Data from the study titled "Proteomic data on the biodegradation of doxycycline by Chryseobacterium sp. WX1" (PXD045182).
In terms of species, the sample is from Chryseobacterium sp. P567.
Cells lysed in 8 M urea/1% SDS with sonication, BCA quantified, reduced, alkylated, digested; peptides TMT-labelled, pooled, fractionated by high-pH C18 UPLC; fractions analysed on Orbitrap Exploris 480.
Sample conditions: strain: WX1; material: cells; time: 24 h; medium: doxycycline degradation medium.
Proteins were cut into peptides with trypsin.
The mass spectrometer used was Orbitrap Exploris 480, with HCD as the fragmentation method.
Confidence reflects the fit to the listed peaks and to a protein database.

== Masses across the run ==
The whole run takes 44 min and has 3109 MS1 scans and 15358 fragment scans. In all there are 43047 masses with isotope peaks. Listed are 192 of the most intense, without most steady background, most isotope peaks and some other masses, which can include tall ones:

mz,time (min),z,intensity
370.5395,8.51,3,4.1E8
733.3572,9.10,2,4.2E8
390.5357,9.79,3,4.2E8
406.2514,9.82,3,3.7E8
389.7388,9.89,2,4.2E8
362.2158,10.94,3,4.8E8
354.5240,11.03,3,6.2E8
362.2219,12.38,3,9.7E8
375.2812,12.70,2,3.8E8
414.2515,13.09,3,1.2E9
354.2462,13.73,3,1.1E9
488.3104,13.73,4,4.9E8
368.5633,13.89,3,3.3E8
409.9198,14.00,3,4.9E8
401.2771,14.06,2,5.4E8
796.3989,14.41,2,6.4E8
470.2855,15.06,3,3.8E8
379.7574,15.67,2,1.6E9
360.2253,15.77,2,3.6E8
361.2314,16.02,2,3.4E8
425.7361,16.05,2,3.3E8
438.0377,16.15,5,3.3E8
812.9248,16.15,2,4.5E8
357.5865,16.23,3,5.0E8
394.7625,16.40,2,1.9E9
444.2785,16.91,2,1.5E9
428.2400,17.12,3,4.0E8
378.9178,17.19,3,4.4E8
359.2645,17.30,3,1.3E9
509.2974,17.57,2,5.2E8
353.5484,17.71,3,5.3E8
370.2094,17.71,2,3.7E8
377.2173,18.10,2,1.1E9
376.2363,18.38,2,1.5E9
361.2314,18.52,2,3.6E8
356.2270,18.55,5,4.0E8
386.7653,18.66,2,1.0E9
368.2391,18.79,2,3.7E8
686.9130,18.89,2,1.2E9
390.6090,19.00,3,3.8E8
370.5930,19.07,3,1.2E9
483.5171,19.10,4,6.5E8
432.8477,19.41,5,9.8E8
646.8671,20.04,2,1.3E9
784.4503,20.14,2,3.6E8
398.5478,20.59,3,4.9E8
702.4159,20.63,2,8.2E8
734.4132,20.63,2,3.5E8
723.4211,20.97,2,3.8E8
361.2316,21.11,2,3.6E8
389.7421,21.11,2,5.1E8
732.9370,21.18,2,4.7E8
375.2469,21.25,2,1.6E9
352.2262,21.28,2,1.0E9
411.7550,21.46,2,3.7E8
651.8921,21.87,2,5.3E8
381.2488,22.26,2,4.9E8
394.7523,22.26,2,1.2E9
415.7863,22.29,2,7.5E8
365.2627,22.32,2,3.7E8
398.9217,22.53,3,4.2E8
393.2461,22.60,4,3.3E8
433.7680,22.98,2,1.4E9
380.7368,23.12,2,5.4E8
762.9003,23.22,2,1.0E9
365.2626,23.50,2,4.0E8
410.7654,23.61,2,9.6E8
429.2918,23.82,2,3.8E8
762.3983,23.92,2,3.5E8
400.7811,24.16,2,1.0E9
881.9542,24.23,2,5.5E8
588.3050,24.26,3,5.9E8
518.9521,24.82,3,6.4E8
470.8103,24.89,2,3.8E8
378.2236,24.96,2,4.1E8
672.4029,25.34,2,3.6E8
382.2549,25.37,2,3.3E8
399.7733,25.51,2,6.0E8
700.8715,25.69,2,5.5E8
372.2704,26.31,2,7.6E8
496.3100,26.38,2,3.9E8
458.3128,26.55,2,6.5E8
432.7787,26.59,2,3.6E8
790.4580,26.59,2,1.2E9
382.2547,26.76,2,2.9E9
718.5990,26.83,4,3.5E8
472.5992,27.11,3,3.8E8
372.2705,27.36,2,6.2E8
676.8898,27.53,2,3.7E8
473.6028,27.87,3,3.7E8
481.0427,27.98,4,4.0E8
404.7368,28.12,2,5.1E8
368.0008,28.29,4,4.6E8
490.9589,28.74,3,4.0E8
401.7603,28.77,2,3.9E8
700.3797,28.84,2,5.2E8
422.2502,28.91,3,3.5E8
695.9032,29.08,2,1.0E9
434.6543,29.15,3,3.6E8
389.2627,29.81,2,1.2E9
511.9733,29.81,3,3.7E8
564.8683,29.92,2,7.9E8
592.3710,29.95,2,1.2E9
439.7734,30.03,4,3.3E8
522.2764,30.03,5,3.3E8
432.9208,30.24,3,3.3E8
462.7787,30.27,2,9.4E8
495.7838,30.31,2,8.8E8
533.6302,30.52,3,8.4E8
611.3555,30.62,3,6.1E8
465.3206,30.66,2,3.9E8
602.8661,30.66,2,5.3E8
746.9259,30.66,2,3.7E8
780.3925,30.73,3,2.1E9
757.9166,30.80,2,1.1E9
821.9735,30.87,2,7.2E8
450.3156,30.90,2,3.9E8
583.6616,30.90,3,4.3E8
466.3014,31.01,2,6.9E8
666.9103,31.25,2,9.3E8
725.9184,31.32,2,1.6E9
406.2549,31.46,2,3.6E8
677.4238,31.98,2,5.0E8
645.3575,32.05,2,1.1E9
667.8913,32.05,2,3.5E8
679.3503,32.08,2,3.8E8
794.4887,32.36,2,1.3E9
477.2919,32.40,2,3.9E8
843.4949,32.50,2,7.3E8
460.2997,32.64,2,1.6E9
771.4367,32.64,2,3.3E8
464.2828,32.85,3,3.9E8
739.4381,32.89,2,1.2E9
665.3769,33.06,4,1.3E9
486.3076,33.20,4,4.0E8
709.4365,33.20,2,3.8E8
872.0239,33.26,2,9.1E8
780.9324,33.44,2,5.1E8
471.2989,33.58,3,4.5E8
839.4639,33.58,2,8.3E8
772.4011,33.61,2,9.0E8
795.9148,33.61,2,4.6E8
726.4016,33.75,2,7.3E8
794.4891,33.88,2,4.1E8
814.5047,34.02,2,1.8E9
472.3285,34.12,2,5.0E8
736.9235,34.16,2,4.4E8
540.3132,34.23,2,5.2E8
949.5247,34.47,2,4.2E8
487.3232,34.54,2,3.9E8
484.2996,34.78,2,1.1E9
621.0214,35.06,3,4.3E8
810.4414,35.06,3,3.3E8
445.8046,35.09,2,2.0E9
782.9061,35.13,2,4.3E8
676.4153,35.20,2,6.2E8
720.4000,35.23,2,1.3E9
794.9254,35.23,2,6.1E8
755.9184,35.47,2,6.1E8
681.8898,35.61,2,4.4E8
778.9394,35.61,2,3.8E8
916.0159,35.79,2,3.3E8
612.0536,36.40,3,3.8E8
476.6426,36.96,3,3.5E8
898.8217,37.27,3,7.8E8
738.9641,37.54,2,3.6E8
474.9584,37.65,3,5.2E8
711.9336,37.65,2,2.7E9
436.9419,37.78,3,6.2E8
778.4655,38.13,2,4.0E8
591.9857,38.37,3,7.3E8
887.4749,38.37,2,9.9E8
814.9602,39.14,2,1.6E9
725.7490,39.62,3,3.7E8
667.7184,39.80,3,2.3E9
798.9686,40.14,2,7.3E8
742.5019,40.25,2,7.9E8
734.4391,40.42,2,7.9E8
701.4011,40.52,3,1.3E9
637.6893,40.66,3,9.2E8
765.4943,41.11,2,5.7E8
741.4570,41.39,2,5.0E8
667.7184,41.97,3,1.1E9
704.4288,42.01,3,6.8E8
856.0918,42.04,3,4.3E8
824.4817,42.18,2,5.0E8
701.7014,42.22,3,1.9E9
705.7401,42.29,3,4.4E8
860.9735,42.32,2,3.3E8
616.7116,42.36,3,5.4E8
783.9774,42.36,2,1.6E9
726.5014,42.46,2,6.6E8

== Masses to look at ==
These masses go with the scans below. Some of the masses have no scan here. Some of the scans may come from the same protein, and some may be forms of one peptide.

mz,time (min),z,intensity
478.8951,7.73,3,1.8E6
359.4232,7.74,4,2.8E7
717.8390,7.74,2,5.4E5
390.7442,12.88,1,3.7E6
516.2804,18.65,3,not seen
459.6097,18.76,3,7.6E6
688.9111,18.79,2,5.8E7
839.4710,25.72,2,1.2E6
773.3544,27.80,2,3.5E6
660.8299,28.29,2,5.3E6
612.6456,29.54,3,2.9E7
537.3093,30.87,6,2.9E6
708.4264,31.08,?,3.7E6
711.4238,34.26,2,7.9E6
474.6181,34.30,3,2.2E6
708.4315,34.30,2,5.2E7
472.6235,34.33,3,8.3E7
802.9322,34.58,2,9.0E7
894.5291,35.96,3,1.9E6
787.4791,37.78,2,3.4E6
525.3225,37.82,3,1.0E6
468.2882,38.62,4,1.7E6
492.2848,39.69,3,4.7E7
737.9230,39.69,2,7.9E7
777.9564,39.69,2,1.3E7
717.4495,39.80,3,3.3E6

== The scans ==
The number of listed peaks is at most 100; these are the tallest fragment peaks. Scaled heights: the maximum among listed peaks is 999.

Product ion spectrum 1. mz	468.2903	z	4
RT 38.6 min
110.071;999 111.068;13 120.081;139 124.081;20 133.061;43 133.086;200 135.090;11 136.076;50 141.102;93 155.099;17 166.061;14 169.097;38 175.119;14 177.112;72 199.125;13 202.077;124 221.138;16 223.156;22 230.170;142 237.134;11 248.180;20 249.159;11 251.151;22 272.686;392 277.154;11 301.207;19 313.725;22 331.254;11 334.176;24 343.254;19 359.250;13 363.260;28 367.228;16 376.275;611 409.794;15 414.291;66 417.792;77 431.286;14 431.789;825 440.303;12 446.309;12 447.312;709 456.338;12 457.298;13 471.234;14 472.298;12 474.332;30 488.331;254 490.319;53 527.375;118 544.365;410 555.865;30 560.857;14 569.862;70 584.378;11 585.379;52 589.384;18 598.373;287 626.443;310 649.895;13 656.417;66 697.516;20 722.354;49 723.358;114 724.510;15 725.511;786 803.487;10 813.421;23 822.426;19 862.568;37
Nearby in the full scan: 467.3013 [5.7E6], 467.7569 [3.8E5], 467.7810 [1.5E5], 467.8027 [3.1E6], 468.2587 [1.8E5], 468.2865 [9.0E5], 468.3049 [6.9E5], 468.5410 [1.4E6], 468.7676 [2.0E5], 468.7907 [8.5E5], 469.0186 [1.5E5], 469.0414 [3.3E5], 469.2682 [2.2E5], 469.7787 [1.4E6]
Leading candidate: (+229.16)-AIIVVHLYGMPAK(+229.16) - 0.99
Protein: GDP-perosamine synthase (EU348_05020, A0A411DJP1, Chryseobacterium indologenes)
Fragment annotation: [(376.275, "y1"), (447.312, "y2"), (544.365, "y3"), (272.686, "y3^2"), (301.207, "b1"), (414.291, "b2"), (527.375, "b3"), (626.443, "b4"), (725.511, "b5"), (862.568, "b6"), (431.789, "b6^2"), (488.331, "b7^2"), (569.862, "b8^2"), (598.373, "b9^2"), (359.250, "y1-NH3"), (560.857, "b8-H2O^2"), (697.516, "a5"), (141.102, "int. PA-CO"), (169.097, "int. PA"), (223.156, "int. HL-CO"), (237.134, "int. VH"), (249.159, "int. LY-CO"), (251.151, "int. HL"), (277.154, "int. LY"), (334.176, "int. LYG"), (471.234, "int. HLYG"), (110.071, "imm H"), (136.076, "imm Y"), (230.170, "intact tag")]

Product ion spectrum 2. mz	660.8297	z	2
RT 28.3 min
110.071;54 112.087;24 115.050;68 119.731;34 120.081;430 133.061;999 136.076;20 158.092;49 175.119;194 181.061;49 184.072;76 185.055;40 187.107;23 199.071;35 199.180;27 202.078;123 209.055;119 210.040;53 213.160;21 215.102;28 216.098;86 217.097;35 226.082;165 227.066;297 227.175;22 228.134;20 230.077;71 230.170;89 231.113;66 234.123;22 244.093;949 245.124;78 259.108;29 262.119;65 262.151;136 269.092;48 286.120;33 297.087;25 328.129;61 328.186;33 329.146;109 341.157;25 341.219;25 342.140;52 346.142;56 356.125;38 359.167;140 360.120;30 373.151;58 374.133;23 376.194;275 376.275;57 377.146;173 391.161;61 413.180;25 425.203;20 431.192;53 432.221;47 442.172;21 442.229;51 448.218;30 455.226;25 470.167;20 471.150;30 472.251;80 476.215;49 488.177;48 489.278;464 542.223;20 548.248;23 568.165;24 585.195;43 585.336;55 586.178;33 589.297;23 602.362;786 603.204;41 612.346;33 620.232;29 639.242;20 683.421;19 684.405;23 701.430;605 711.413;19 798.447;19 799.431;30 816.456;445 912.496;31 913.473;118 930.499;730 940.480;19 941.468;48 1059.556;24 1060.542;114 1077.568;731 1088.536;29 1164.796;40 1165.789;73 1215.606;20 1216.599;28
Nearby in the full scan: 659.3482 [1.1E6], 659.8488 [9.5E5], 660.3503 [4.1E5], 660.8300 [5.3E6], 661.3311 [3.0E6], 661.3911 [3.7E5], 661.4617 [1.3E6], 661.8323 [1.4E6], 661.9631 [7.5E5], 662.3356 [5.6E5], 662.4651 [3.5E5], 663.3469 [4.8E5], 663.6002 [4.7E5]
Leading candidate: DQFNDVLLNSR - 0.99
Protein: Phosphoglycerate kinase (pgk, A0AAD0YX95, Chryseobacterium indologenes)
Fragment annotation: [(175.119, "y1"), (262.151, "y2"), (376.194, "y3"), (489.278, "y4"), (602.362, "y5"), (701.430, "y6"), (816.456, "y7"), (930.499, "y8"), (1077.568, "y9"), (244.093, "b2"), (391.161, "b3"), (620.232, "b5"), (158.092, "y1-NH3"), (245.124, "y2-NH3"), (359.167, "y3-NH3"), (472.251, "y4-NH3"), (585.336, "y5-NH3"), (683.421, "y6-H2O"), (684.405, "y6-NH3"), (798.447, "y7-H2O"), (799.431, "y7-NH3"), (912.496, "y8-H2O"), (913.473, "y8-NH3"), (1059.556, "y9-H2O"), (1060.542, "y9-NH3"), (226.082, "b2-H2O"), (227.066, "b2-NH3"), (373.151, "b3-H2O"), (374.133, "b3-NH3"), (488.177, "b4-NH3"), (603.204, "b5-NH3"), (216.098, "a2"), (187.107, "int. DV-CO"), (199.180, "int. LL-CO"), (213.160, "int. VL"), (215.102, "int. DV"), (227.175, "int. LL"), (228.134, "int. LN"), (230.077, "int. ND"), (234.123, "int. FN-CO"), (262.119, "int. FN"), (328.186, "int. DVL"), (329.146, "int. NDV"), (341.219, "int. LLN"), (377.146, "int. FND"), (442.229, "int. NDVL"), (476.215, "int. FNDV"), (112.087, "imm R-NH3"), (120.081, "imm F")]

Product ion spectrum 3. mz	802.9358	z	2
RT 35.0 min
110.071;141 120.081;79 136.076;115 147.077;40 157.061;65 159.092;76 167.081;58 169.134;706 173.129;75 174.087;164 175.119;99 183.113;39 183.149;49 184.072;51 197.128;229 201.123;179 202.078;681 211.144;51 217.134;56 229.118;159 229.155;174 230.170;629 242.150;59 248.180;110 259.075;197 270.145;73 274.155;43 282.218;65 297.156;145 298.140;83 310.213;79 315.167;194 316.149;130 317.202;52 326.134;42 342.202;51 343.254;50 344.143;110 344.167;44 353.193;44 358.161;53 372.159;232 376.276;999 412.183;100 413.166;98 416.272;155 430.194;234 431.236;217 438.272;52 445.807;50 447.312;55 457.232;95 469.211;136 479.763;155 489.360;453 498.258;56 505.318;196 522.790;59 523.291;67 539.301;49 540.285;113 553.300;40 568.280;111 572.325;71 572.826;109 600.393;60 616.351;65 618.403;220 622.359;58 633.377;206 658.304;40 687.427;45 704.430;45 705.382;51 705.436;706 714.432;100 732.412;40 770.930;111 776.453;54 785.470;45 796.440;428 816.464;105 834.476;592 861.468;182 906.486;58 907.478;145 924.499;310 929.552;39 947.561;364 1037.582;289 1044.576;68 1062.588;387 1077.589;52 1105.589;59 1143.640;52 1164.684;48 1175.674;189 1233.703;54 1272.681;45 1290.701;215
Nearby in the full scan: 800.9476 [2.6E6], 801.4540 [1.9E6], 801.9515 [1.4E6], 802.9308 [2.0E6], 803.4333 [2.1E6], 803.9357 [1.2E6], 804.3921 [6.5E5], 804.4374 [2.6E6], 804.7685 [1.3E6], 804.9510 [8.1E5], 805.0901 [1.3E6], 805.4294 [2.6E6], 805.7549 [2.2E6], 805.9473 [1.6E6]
Leading candidate: NSLDLDLESEIK(+229.16) - 0.99
Protein: DinB family protein (EU348_14585, A0A411DPV2, Chryseobacterium indologenes)
Fragment annotation: [(376.276, "y1"), (489.360, "y2"), (618.403, "y3"), (705.436, "y4"), (834.476, "y5"), (947.561, "y6"), (1062.588, "y7"), (1175.674, "y8"), (1290.701, "y9"), (315.167, "b3"), (430.194, "b4"), (658.304, "b6"), (600.393, "y3-H2O"), (687.427, "y4-H2O"), (816.464, "y5-H2O"), (929.552, "y6-H2O"), (1044.576, "y7-H2O"), (522.790, "y7-H2O^2"), (1272.681, "y9-H2O"), (184.072, "b2-H2O"), (297.156, "b3-H2O"), (298.140, "b3-NH3"), (412.183, "b4-H2O"), (413.166, "b4-NH3"), (174.087, "a2"), (316.149, "int. SLD"), (342.202, "int. LDL"), (344.143, "int. DLD"), (358.161, "int. DLE"), (457.232, "int. LDLD"), (230.170, "intact tag"), (523.291, "y7-H2O^2 M+1")]

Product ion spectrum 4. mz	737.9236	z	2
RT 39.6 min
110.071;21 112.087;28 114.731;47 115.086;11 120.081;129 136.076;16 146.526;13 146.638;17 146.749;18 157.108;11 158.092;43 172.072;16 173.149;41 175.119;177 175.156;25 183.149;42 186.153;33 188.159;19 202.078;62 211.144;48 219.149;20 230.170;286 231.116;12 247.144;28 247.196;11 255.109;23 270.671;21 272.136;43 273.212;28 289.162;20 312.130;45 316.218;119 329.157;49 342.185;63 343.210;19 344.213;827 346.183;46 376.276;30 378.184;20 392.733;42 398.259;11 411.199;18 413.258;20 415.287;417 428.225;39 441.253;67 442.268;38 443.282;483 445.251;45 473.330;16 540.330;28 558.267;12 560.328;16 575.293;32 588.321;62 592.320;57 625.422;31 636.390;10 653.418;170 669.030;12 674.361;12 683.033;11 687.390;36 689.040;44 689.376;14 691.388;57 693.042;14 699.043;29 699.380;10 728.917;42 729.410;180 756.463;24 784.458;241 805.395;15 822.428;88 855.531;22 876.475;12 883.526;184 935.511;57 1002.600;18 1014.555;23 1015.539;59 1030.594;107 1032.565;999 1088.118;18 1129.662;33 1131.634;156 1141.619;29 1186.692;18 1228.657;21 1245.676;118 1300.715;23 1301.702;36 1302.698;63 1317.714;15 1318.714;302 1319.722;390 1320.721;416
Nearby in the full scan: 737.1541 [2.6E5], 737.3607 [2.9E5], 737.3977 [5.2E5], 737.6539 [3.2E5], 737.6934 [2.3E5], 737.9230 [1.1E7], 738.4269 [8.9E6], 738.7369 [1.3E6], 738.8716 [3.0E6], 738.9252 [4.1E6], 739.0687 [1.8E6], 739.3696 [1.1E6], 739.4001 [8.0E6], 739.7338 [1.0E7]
Leading candidate: (+229.16)-NVPIMVFVGNR - 0.99
Protein: Hemin-degrading factor (EU348_08910, A0A411DLP5, Chryseobacterium indologenes)
Fragment annotation: [(175.119, "y1"), (289.162, "y2"), (346.183, "y3"), (445.251, "y4"), (592.320, "y5"), (691.388, "y6"), (822.428, "y7"), (935.511, "y8"), (1032.565, "y9"), (1131.634, "y10"), (344.213, "b1"), (443.282, "b2"), (540.330, "b3"), (653.418, "b4"), (784.458, "b5"), (883.526, "b6"), (1030.594, "b7"), (1129.662, "b8"), (1186.692, "b9"), (157.108, "y1-H2O"), (158.092, "y1-NH3"), (272.136, "y2-NH3"), (329.157, "y3-NH3"), (428.225, "y4-NH3"), (575.293, "y5-NH3"), (674.361, "y6-NH3"), (805.395, "y7-NH3"), (1015.539, "y9-NH3"), (636.390, "b4-NH3"), (316.218, "a1"), (415.287, "a2"), (625.422, "a4"), (756.463, "a5"), (855.531, "a6"), (1002.600, "a7"), (728.917, "p-H2O^2"), (729.410, "p-NH3^2"), (172.072, "int. GN"), (183.149, "int. PI-CO"), (211.144, "int. PI"), (219.149, "int. VF-CO"), (231.116, "int. MV"), (247.144, "int. VF"), (342.185, "int. PIM"), (378.184, "int. MVF"), (441.253, "int. VPIM"), (588.321, "int. PIMVF"), (687.390, "int. PIMVFV"), (112.087, "imm R-NH3"), (120.081, "imm F"), (230.170, "intact tag")]

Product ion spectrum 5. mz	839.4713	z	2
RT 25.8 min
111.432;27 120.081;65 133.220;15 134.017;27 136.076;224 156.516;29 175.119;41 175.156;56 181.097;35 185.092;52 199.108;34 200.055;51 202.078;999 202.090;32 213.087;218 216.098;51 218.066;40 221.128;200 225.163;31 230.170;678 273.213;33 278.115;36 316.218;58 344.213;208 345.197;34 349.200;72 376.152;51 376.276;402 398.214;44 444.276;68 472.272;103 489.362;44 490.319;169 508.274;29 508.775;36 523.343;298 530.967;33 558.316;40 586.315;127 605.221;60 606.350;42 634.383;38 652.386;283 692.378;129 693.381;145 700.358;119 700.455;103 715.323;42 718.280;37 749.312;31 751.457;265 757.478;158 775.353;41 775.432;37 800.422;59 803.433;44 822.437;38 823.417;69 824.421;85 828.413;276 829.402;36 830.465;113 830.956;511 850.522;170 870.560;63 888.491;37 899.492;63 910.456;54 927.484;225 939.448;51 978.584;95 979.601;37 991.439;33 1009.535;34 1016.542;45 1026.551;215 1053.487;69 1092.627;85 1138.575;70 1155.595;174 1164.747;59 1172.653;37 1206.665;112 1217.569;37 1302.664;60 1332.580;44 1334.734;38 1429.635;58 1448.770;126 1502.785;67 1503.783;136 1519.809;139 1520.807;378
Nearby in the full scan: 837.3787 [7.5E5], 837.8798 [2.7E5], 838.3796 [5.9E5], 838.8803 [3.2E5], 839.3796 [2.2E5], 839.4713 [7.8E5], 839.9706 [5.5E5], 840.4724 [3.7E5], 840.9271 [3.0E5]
Leading candidate: (+229.16)-NQNNQVVEFK(+229.16) - 0.99
Protein: Translocation/assembly module TamB (EU348_06300, A0A411DKE7, Chryseobacterium indologenes)
Fragment annotation: [(376.276, "y1"), (523.343, "y2"), (652.386, "y3"), (751.457, "y4"), (850.522, "y5"), (978.584, "y6"), (1092.627, "y7"), (1206.665, "y8"), (1334.734, "y9"), (344.213, "b1"), (472.272, "b2"), (586.315, "b3"), (700.358, "b4"), (828.413, "b5"), (927.484, "b6"), (1026.551, "b7"), (1155.595, "b8"), (1302.664, "b9"), (634.383, "y3-H2O"), (910.456, "b6-NH3"), (1009.535, "b7-NH3"), (1138.575, "b8-NH3"), (316.218, "a1"), (444.276, "a2"), (558.316, "a3"), (800.422, "a5"), (899.492, "a6"), (830.465, "p-H2O^2"), (830.956, "p-NH3^2"), (120.081, "imm F"), (230.170, "intact tag")]

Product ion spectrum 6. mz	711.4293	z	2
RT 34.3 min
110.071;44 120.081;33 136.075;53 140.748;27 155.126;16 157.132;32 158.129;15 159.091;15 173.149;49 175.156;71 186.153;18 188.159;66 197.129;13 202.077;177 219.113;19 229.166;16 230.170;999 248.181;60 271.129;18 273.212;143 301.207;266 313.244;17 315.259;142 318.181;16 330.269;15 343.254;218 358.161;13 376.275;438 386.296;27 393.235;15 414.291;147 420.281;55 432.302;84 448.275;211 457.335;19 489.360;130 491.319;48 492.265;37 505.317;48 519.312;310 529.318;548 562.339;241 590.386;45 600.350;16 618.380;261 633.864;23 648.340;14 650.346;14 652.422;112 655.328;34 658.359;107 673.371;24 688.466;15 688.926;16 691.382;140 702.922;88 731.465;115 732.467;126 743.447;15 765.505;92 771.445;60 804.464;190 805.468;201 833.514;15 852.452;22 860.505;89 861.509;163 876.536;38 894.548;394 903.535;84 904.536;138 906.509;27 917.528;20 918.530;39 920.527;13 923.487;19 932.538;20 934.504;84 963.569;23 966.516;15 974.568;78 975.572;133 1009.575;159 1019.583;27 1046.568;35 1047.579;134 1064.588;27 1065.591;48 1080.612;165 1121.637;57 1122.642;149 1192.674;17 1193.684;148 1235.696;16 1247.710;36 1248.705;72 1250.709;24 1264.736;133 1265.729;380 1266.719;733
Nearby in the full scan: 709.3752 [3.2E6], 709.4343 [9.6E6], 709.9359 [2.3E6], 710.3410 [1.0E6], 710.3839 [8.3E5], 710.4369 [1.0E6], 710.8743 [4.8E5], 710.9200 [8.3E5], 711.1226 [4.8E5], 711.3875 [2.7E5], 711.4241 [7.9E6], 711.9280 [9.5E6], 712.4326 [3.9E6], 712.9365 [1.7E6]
Leading candidate: (+229.16)-AFAVLEGEK(+229.16) - 0.90
Protein: Hemin-degrading factor (EU348_08910, A0A411DLP5, Chryseobacterium indologenes)
Fragment annotation: [(376.275, "y1"), (505.317, "y2"), (562.339, "y3"), (691.382, "y4"), (804.464, "y5"), (903.535, "y6"), (974.568, "y7"), (1121.637, "y8"), (301.207, "b1"), (448.275, "b2"), (519.312, "b3"), (618.380, "b4"), (731.465, "b5"), (860.505, "b6"), (917.528, "b7"), (1046.568, "b8"), (673.371, "y4-H2O"), (273.212, "a1"), (420.281, "a2"), (491.319, "a3"), (590.386, "a4"), (318.181, "int. FAV"), (120.081, "imm F"), (230.170, "intact tag")]

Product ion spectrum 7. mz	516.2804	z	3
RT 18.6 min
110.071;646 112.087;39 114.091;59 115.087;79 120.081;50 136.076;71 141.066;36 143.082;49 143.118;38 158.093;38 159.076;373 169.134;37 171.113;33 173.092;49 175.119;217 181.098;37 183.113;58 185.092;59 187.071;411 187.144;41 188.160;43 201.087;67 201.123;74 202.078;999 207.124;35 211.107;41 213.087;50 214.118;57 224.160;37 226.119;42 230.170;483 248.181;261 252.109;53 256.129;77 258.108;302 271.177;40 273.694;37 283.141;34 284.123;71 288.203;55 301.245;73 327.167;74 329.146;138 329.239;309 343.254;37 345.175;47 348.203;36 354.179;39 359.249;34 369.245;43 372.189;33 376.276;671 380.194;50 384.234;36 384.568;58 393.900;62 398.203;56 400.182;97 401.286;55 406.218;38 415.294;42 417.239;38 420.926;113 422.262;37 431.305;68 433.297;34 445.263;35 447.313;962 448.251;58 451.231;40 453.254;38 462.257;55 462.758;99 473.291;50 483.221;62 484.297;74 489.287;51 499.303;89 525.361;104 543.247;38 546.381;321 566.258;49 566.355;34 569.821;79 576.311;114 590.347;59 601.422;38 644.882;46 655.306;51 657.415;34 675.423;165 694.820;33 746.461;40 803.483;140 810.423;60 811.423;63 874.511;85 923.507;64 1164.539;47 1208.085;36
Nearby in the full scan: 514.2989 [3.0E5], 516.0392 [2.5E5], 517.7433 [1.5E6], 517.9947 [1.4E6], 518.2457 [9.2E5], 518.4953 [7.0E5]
Leading candidate: DAAAATTAAGAEVAK(+229.16) - 0.99
Protein: Uncharacterized protein (EG352_17035, A0A1Z3W817, Chryseobacterium indologenes)
Fragment annotation: [(376.276, "y1"), (447.313, "y2"), (224.160, "y2^2"), (546.381, "y3"), (273.694, "y3^2"), (675.423, "y4"), (746.461, "y5"), (803.483, "y6"), (187.071, "b2"), (258.108, "b3"), (329.146, "b4"), (400.182, "b5"), (359.249, "y1-NH3"), (657.415, "y4-H2O"), (483.221, "b6-H2O"), (655.306, "b8-H2O"), (159.076, "a2"), (372.189, "a5"), (214.118, "int. AAA"), (345.175, "int. AATT"), (230.170, "intact tag")]

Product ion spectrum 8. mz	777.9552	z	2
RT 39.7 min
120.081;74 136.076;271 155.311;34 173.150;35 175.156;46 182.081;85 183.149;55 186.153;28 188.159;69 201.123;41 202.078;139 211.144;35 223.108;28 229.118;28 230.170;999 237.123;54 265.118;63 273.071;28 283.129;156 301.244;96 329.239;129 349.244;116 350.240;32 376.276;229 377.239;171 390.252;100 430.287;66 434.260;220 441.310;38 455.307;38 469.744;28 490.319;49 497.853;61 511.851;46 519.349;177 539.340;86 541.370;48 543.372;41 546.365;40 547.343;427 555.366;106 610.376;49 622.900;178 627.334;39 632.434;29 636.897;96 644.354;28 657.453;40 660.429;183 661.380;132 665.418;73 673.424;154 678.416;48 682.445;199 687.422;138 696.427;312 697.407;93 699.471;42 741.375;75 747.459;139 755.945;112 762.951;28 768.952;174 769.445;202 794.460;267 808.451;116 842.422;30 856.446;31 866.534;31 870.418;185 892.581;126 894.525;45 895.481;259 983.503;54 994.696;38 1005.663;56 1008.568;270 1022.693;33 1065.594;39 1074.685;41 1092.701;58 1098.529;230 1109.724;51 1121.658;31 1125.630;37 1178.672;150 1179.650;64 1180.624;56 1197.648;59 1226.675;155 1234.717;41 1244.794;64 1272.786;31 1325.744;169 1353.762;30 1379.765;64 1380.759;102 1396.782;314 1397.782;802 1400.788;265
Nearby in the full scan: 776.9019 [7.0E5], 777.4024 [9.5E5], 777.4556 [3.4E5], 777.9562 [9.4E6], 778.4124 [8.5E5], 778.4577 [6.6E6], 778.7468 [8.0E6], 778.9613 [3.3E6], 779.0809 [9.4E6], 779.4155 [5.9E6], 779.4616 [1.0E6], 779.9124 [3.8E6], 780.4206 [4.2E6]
Leading candidate: (+229.16)-FGILSFNGNK(+229.16) - 0.99
Protein: GDP-perosamine synthase (EU348_05020, A0A411DJP1, Chryseobacterium indologenes)
Fragment annotation: [(376.276, "y1"), (490.319, "y2"), (661.380, "y4"), (808.451, "y5"), (895.481, "y6"), (1121.658, "y8"), (1178.672, "y9"), (377.239, "b1"), (434.260, "b2"), (547.343, "b3"), (660.429, "b4"), (747.459, "b5"), (894.525, "b6"), (1008.568, "b7"), (1065.594, "b8"), (644.354, "y4-NH3"), (349.244, "a1"), (519.349, "a3"), (632.434, "a4"), (866.534, "a6"), (768.952, "p-H2O^2"), (769.445, "p-NH3^2"), (120.081, "imm F"), (230.170, "intact tag")]

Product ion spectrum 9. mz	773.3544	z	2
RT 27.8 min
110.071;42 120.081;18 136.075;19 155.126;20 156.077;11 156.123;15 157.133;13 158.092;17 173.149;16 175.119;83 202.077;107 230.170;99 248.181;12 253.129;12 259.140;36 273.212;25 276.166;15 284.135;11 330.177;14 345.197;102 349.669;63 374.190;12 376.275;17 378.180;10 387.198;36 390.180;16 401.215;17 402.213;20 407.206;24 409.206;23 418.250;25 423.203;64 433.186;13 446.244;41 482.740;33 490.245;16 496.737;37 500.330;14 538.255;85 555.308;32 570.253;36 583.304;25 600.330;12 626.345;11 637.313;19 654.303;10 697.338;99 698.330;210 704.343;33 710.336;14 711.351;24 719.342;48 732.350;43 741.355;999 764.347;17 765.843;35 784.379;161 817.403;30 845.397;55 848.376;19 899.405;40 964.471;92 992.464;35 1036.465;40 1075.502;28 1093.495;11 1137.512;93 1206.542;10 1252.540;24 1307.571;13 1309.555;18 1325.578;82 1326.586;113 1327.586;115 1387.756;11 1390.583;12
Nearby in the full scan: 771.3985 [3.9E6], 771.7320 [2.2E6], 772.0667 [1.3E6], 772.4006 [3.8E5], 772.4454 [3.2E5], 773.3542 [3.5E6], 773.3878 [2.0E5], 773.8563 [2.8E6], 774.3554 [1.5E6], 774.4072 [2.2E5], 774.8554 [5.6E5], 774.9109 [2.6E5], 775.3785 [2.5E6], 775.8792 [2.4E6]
Leading candidate: (+229.16)-DTHDFFM(+15.99)MTR - 0.99
Protein: Hemin-degrading factor (EU348_08910, A0A411DLP5, Chryseobacterium indologenes)
Fragment annotation: [(175.119, "y1"), (276.166, "y2"), (407.206, "y3"), (848.376, "y6"), (345.197, "b1"), (446.244, "b2"), (583.304, "b3"), (698.330, "b4"), (845.397, "b5"), (423.203, "b5^2"), (992.464, "b6"), (496.737, "b6^2"), (570.253, "b7^2"), (158.092, "y1-NH3"), (259.140, "y2-NH3"), (390.180, "y3-NH3"), (490.245, "y4-CH4SO"), (637.313, "y5-CH4SO"), (784.379, "y6-CH4SO"), (899.405, "y7-CH4SO"), (1036.465, "y8-CH4SO"), (1137.512, "y9-CH4SO"), (1075.502, "b7-CH4SO"), (1206.542, "b8-CH4SO"), (1252.540, "b8-H2O"), (418.250, "a2"), (555.308, "a3"), (817.403, "a5"), (964.471, "a6"), (741.355, "p-CH4SO^2"), (764.347, "p-H2O^2"), (110.071, "imm H"), (120.081, "imm F"), (230.170, "intact tag")]

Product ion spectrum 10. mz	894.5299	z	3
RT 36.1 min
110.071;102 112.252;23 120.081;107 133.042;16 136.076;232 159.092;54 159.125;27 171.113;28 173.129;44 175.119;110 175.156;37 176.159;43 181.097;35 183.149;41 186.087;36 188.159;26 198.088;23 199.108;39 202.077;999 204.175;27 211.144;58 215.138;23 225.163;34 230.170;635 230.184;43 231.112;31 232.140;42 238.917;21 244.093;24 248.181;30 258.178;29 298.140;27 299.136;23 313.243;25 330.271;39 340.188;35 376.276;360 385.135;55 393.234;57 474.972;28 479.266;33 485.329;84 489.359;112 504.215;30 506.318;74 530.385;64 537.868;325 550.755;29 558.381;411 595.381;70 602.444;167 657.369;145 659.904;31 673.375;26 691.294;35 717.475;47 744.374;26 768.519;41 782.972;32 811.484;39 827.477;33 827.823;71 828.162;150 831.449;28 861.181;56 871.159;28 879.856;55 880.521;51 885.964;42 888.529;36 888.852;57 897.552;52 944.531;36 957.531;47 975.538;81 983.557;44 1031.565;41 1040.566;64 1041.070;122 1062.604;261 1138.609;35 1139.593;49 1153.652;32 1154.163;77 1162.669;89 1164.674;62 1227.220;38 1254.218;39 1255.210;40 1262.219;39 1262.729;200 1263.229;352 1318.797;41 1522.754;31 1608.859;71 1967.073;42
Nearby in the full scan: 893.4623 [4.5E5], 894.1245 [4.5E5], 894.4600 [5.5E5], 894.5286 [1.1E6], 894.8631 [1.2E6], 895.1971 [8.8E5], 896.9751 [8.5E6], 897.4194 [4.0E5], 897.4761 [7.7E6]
Leading candidate: TVK(+229.16)PLEYGFVEDK(+229.16)DILK(+229.16) - 0.99
Protein: Gliding motility protein GldN (gldN, A0A5R9PSZ0, Chryseobacterium indologenes)
Fragment annotation: [(376.276, "y1"), (489.359, "y2"), (602.444, "y3"), (717.475, "y4"), (537.868, "y5^2"), (595.381, "y6^2"), (1318.797, "y7"), (659.904, "y7^2"), (782.972, "y9^2"), (811.484, "y10^2"), (957.531, "y12^2"), (1062.604, "y14^2"), (827.823, "y15^3"), (558.381, "b3"), (768.519, "b5"), (1040.566, "b14^2"), (1153.652, "b16^2"), (1031.565, "b14-H2O^2"), (173.129, "a2"), (530.385, "a3"), (888.529, "p-H2O^3"), (888.852, "p-NH3^3"), (340.188, "int. PLE"), (120.081, "imm F"), (136.076, "imm Y"), (230.170, "intact tag"), (828.162, "y15^3 M+1"), (1041.070, "b14^2 M+1"), (1154.163, "b16^2 M+1")]

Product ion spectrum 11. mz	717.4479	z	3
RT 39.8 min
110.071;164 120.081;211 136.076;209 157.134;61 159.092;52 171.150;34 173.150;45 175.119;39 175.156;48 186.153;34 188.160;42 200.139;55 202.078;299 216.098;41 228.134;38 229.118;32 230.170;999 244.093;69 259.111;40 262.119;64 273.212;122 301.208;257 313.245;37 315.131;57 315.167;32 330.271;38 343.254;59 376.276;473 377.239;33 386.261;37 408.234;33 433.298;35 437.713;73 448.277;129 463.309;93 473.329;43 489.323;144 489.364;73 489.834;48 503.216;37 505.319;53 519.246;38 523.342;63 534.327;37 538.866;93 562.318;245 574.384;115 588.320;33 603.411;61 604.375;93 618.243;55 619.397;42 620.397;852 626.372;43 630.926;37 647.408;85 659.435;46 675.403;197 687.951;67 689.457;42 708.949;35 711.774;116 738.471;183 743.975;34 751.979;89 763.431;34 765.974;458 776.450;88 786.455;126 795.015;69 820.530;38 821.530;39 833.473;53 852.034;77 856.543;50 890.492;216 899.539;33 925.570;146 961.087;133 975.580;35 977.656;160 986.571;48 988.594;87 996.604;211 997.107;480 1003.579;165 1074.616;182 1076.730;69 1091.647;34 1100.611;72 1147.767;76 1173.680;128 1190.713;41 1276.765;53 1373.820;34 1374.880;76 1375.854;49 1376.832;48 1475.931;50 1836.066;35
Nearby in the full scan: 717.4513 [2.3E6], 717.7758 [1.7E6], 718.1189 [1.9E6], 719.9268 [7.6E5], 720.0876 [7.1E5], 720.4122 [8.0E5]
Leading candidate: (+229.16)-AFNITGGLAVK(+229.16)PFK(+229.16) - 0.99
Protein: TonB-dependent receptor (EU348_04870, A0A411DJK7, Chryseobacterium indologenes)
Fragment annotation: [(376.276, "y1"), (523.342, "y2"), (620.397, "y3"), (977.656, "y4"), (1076.730, "y5"), (538.866, "y5^2"), (1147.767, "y6"), (574.384, "y6^2"), (630.926, "y7^2"), (659.435, "y8^2"), (1374.880, "y9"), (687.951, "y9^2"), (1475.931, "y10"), (738.471, "y10^2"), (795.015, "y11^2"), (852.034, "y12^2"), (925.570, "y13^2"), (301.208, "b1"), (448.277, "b2"), (562.318, "b3"), (675.403, "b4"), (776.450, "b5"), (833.473, "b6"), (890.492, "b7"), (1003.579, "b8"), (1074.616, "b9"), (1173.680, "b10"), (765.974, "b11^2"), (273.212, "a1"), (534.327, "a3"), (647.408, "a4"), (975.580, "a8"), (711.774, "p-NH3^3"), (200.139, "int. NI-CO"), (216.098, "int. TGG"), (228.134, "int. NI"), (262.119, "int. FN"), (120.081, "imm F"), (230.170, "intact tag")]

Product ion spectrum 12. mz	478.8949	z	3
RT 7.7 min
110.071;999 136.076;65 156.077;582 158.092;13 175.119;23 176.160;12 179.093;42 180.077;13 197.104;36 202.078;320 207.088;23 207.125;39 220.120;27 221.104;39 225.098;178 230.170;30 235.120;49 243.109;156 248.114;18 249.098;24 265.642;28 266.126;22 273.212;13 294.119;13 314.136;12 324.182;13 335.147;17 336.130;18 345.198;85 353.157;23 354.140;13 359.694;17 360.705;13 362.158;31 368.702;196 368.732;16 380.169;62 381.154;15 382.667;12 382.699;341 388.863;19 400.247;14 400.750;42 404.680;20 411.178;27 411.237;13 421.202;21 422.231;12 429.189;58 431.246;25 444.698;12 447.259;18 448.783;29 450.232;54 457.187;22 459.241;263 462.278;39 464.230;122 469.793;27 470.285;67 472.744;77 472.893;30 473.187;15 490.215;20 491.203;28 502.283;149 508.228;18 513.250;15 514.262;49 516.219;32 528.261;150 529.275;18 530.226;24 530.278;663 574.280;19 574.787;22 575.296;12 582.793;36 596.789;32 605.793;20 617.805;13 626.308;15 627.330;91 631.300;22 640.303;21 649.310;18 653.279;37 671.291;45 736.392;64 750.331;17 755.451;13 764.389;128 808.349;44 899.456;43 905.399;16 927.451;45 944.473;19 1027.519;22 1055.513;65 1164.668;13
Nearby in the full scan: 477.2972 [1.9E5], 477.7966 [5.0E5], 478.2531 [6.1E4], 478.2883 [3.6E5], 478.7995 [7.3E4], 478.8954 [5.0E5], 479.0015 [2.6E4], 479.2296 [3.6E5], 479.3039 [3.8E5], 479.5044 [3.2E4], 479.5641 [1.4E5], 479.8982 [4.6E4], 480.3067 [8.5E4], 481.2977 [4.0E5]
Leading candidate: (+229.16)-DNAPHYQHSH - 0.99
Protein: GDP-perosamine synthase (EU348_05020, A0A411DJP1, Chryseobacterium indologenes)
Fragment annotation: [(156.077, "y1"), (243.109, "y2"), (380.169, "y3"), (508.228, "y4"), (671.291, "y5"), (808.349, "y6"), (404.680, "y6^2"), (905.399, "y7"), (345.198, "b1"), (459.241, "b2"), (530.278, "b3"), (627.330, "b4"), (764.389, "b5"), (382.699, "b5^2"), (927.451, "b6"), (464.230, "b6^2"), (1055.513, "b7"), (528.261, "b7^2"), (596.789, "b8^2"), (640.303, "b9^2"), (225.098, "y2-H2O"), (362.158, "y3-H2O"), (490.215, "y4-H2O"), (491.203, "y4-NH3"), (653.279, "y5-H2O"), (513.250, "b3-NH3"), (631.300, "b9-H2O^2"), (431.246, "a2"), (502.283, "a3"), (736.392, "a5"), (899.456, "a6"), (1027.519, "a7"), (472.893, "p-H2O^3"), (207.125, "int. PH-CO"), (235.120, "int. PH"), (266.126, "int. QH"), (335.147, "int. QHS-H2O"), (353.157, "int. QHS"), (429.189, "int. HYQ"), (516.219, "int. YQHS"), (750.331, "int. PHYQHS"), (110.071, "imm H"), (136.076, "imm Y"), (230.170, "intact tag")]

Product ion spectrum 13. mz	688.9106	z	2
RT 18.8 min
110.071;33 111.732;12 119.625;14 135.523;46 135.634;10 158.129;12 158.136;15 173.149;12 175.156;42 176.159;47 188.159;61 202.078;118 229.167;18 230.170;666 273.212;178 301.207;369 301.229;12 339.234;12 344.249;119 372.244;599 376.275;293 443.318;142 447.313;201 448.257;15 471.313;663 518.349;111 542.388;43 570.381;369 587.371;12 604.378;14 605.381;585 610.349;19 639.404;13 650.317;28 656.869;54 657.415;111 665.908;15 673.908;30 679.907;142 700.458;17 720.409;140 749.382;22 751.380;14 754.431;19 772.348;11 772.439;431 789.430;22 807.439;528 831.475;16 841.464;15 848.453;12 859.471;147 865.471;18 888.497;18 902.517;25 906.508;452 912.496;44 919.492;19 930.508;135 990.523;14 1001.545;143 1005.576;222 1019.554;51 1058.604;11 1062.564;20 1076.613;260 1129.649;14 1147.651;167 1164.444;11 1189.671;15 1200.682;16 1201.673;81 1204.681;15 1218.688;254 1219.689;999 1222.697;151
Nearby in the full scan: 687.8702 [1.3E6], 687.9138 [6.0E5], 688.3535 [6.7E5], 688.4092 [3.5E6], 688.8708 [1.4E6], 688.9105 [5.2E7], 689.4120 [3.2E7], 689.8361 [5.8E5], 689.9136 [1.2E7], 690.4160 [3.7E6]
Leading candidate: (+229.16)-AAVVSDSAAK(+229.16) - 0.99
Protein: Uncharacterized protein (EG352_17035, A0A1Z3W817, Chryseobacterium indologenes)
Fragment annotation: [(376.275, "y1"), (447.313, "y2"), (518.349, "y3"), (605.381, "y4"), (720.409, "y5"), (807.439, "y6"), (906.508, "y7"), (1005.576, "y8"), (1076.613, "y9"), (301.207, "b1"), (372.244, "b2"), (471.313, "b3"), (570.381, "b4"), (657.415, "b5"), (772.439, "b6"), (859.471, "b7"), (930.508, "b8"), (1001.545, "b9"), (587.371, "y4-H2O"), (789.430, "y6-H2O"), (888.497, "y7-H2O"), (1058.604, "y9-H2O"), (639.404, "b5-H2O"), (754.431, "b6-H2O"), (841.464, "b7-H2O"), (912.496, "b8-H2O"), (273.212, "a1"), (344.249, "a2"), (443.318, "a3"), (542.388, "a4"), (831.475, "a7"), (902.517, "a8"), (679.907, "p-H2O^2"), (230.170, "intact tag")]

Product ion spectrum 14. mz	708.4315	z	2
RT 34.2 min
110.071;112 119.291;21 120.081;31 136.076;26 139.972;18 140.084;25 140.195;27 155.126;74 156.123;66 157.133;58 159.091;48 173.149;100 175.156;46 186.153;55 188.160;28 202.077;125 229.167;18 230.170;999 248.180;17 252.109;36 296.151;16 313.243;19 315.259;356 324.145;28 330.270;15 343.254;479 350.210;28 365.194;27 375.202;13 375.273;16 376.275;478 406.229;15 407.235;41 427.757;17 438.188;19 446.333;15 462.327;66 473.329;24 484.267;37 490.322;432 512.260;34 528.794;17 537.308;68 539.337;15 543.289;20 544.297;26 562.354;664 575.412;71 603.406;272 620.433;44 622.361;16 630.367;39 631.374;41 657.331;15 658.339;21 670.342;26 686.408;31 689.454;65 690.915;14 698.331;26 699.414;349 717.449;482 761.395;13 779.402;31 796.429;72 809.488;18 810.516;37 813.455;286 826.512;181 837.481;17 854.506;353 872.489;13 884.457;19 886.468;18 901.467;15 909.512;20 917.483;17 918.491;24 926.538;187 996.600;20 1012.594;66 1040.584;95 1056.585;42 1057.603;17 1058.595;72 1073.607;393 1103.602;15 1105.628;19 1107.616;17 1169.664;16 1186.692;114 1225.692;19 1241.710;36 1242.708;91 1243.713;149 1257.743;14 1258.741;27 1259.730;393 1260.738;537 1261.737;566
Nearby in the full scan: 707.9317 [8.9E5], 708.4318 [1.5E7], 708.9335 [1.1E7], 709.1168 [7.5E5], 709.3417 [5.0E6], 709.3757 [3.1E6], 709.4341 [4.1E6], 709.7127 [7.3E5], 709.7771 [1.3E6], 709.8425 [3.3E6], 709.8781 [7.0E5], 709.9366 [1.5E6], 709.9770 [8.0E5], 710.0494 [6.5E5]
Leading candidate: (+229.16)-IFLNHWK(+229.16) - 0.99
Protein: Hemin-degrading factor (EU348_08910, A0A411DLP5, Chryseobacterium indologenes)
Fragment annotation: [(376.275, "y1"), (562.354, "y2"), (699.414, "y3"), (813.455, "y4"), (407.235, "y4^2"), (926.538, "y5"), (1073.607, "y6"), (537.308, "y6^2"), (343.254, "b1"), (490.322, "b2"), (603.406, "b3"), (717.449, "b4"), (854.506, "b5"), (427.757, "b5^2"), (1040.584, "b6"), (796.429, "y4-NH3"), (909.512, "y5-NH3"), (1056.585, "y6-NH3"), (528.794, "y6-NH3^2"), (837.481, "b5-NH3"), (315.259, "a1"), (462.327, "a2"), (575.412, "a3"), (689.454, "a4"), (826.512, "a5"), (1012.594, "a6"), (252.109, "int. NH"), (296.151, "int. HW-CO"), (324.145, "int. HW"), (365.194, "int. LNH"), (375.202, "int. FLN"), (438.188, "int. NHW"), (512.260, "int. FLNH"), (110.071, "imm H"), (120.081, "imm F"), (159.091, "imm W"), (230.170, "intact tag")]

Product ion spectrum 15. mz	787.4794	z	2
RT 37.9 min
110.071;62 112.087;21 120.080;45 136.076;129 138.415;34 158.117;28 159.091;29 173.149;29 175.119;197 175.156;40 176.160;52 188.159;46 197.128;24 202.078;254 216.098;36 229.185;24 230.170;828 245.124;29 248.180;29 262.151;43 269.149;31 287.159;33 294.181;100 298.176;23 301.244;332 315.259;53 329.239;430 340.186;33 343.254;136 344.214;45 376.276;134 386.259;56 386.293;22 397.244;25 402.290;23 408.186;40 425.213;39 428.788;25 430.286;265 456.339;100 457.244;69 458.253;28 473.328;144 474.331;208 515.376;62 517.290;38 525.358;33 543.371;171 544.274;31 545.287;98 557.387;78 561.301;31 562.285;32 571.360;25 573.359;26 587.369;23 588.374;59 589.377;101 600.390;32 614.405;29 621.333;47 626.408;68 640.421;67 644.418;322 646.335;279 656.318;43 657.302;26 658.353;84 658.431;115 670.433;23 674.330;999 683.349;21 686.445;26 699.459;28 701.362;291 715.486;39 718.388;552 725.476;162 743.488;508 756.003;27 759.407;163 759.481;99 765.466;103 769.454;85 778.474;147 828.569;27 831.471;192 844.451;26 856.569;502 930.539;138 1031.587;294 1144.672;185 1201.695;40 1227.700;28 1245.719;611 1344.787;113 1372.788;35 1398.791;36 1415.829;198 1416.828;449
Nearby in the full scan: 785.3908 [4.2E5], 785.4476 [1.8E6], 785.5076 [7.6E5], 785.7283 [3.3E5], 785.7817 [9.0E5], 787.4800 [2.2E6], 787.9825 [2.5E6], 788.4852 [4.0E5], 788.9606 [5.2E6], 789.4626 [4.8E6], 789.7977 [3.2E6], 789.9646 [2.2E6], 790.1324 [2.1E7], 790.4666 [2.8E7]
Leading candidate: (+229.16)-VTLTVIPPVYSR - 0.99
Protein: T9SS type B sorting domain-containing protein (EU348_17530, A0A411DR83, Chryseobacterium indologenes)
Fragment annotation: [(175.119, "y1"), (262.151, "y2"), (425.213, "y3"), (621.333, "y5"), (718.388, "y6"), (831.471, "y7"), (930.539, "y8"), (1031.587, "y9"), (1144.672, "y10"), (1245.719, "y11"), (329.239, "b1"), (430.286, "b2"), (543.371, "b3"), (644.418, "b4"), (743.488, "b5"), (856.569, "b6"), (245.124, "y2-NH3"), (408.186, "y3-NH3"), (701.362, "y6-NH3"), (1227.700, "y11-H2O"), (525.358, "b3-H2O"), (626.408, "b4-H2O"), (725.476, "b5-H2O"), (301.244, "a1"), (402.290, "a2"), (515.376, "a3"), (778.474, "p-H2O^2"), (197.128, "int. PV"), (294.181, "int. PPV"), (457.244, "int. PPVY"), (544.274, "int. PPVYS"), (112.087, "imm R-NH3"), (136.076, "imm Y"), (230.170, "intact tag")]

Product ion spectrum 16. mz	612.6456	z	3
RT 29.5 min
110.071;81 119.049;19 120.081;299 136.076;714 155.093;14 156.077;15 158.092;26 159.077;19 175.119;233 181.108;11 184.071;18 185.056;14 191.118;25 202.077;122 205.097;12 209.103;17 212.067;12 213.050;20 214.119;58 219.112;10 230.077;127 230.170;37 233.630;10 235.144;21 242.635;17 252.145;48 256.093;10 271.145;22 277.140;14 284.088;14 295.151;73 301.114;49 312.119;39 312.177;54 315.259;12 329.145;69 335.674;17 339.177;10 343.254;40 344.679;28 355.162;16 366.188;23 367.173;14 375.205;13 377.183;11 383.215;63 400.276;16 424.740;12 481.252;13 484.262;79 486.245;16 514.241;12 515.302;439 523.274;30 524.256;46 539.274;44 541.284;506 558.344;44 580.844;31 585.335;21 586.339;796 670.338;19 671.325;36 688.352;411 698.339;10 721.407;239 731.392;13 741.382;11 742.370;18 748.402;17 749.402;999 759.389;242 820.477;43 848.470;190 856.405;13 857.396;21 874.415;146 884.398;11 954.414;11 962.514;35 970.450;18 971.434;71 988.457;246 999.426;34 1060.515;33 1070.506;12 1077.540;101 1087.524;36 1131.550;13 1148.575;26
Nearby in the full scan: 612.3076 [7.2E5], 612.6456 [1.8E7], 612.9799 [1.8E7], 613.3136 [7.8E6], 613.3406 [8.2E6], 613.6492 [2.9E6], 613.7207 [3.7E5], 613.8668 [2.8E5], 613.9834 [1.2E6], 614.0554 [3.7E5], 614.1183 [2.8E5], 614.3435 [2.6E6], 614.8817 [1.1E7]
Leading candidate: (+229.16)-LGDAYVNDAFGTAHR - 0.99
Protein: Phosphoglycerate kinase (pgk, A0AAD0YX95, Chryseobacterium indologenes)
Fragment annotation: [(175.119, "y1"), (312.177, "y2"), (383.215, "y3"), (484.262, "y4"), (242.635, "y4^2"), (541.284, "y5"), (271.145, "y5^2"), (688.352, "y6"), (344.679, "y6^2"), (759.389, "y7"), (874.415, "y8"), (988.457, "y9"), (1087.524, "y10"), (343.254, "b1"), (400.276, "b2"), (515.302, "b3"), (586.339, "b4"), (749.402, "b5"), (848.470, "b6"), (962.514, "b7"), (1077.540, "b8"), (1148.575, "b9"), (158.092, "y1-NH3"), (295.151, "y2-NH3"), (366.188, "y3-NH3"), (233.630, "y4-H2O^2"), (523.274, "y5-H2O"), (524.256, "y5-NH3"), (670.338, "y6-H2O"), (671.325, "y6-NH3"), (335.674, "y6-H2O^2"), (741.382, "y7-H2O"), (742.370, "y7-NH3"), (856.405, "y8-H2O"), (857.396, "y8-NH3"), (970.450, "y9-H2O"), (971.434, "y9-NH3"), (1070.506, "y10-NH3"), (731.392, "b5-H2O"), (1060.515, "b8-NH3"), (1131.550, "b9-NH3"), (315.259, "a1"), (558.344, "a4"), (721.407, "a5"), (820.477, "a6"), (159.077, "int. GT"), (181.108, "int. AH-CO"), (191.118, "int. AF-CO"), (205.097, "int. FG"), (209.103, "int. AH"), (214.119, "int. VN"), (219.112, "int. AF"), (230.077, "int. ND"), (301.114, "int. NDA"), (329.145, "int. VND"), (367.173, "int. GTAH"), (377.183, "int. YVN"), (110.071, "imm H"), (120.081, "imm F"), (136.076, "imm Y"), (230.170, "intact tag")]

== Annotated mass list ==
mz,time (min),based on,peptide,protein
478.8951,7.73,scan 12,(+229.16)-DNAPHYQHSH,GDP-perosamine synthase (A0A411DJP1)
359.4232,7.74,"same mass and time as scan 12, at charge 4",(+229.16)-DNAPHYQHSH,GDP-perosamine synthase (A0A411DJP1)
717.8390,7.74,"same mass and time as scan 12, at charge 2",(+229.16)-DNAPHYQHSH,GDP-perosamine synthase (A0A411DJP1)
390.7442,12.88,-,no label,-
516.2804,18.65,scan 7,DAAAATTAAGAEVAK(+229.16),Uncharacterized protein (A0A1Z3W817)
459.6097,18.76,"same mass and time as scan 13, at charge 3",(+229.16)-AAVVSDSAAK(+229.16),Uncharacterized protein (A0A1Z3W817)
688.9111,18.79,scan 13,(+229.16)-AAVVSDSAAK(+229.16),Uncharacterized protein (A0A1Z3W817)
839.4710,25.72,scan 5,(+229.16)-NQNNQVVEFK(+229.16),Translocation/assembly module TamB (A0A411DKE7)
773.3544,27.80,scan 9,(+229.16)-DTHDFFM(+15.99)MTR,Hemin-degrading factor (A0A411DLP5)
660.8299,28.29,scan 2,DQFNDVLLNSR,pgk
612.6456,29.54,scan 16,(+229.16)-LGDAYVNDAFGTAHR,pgk
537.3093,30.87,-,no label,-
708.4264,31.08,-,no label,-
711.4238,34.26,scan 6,(+229.16)-AFAVLEGEK(+229.16),Hemin-degrading factor (A0A411DLP5)
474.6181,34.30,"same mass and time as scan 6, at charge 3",(+229.16)-AFAVLEGEK(+229.16),Hemin-degrading factor (A0A411DLP5)
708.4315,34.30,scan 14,(+229.16)-IFLNHWK(+229.16),Hemin-degrading factor (A0A411DLP5)
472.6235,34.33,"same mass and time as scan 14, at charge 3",(+229.16)-IFLNHWK(+229.16),Hemin-degrading factor (A0A411DLP5)
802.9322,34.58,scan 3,NSLDLDLESEIK(+229.16),DinB family protein (A0A411DPV2)
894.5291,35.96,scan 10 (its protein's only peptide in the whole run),TVK(+229.16)PLEYGFVEDK(+229.16)DILK(+229.16),gldN (rests on one peptide)
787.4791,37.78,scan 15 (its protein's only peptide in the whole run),(+229.16)-VTLTVIPPVYSR,T9SS type B sorting domain-containing protein (A0A411DR83) (rests on one peptide)
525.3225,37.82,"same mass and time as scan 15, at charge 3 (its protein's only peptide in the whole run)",(+229.16)-VTLTVIPPVYSR,T9SS type B sorting domain-containing protein (A0A411DR83) (rests on one peptide)
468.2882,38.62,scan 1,(+229.16)-AIIVVHLYGMPAK(+229.16),GDP-perosamine synthase (A0A411DJP1)
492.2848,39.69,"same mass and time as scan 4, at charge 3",(+229.16)-NVPIMVFVGNR,Hemin-degrading factor (A0A411DLP5)
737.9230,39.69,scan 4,(+229.16)-NVPIMVFVGNR,Hemin-degrading factor (A0A411DLP5)
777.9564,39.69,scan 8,(+229.16)-FGILSFNGNK(+229.16),GDP-perosamine synthase (A0A411DJP1)
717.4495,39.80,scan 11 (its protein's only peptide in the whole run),(+229.16)-AFNITGGLAVK(+229.16)PFK(+229.16),TonB-dependent receptor (A0A411DJK7) (rests on one peptide)

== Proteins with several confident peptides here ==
- Scans 1, 8 and 12: 3 peptides of GDP-perosamine synthase (EU348_05020, A0A411DJP1, Chryseobacterium indologenes). These scans cover residues 132-144, 182-191 and 221-230 of its 378 residues.
- Scans 2 and 16: 2 peptides of Phosphoglycerate kinase (pgk, A0AAD0YX95, Chryseobacterium indologenes). These scans cover residues 136-150 and 302-312 of its 396 residues.
- Scans 4, 6, 9 and 14: 4 peptides of Hemin-degrading factor (EU348_08910, A0A411DLP5, Chryseobacterium indologenes). These scans cover residues 106-112, 114-122, 196-205 and 242-252 of its 342 residues.
- Scans 7 and 13: 2 peptides of Uncharacterized protein (EG352_17035, A0A1Z3W817, Chryseobacterium indologenes). These scans cover residues 41-50 and 65-79 of its 113 residues.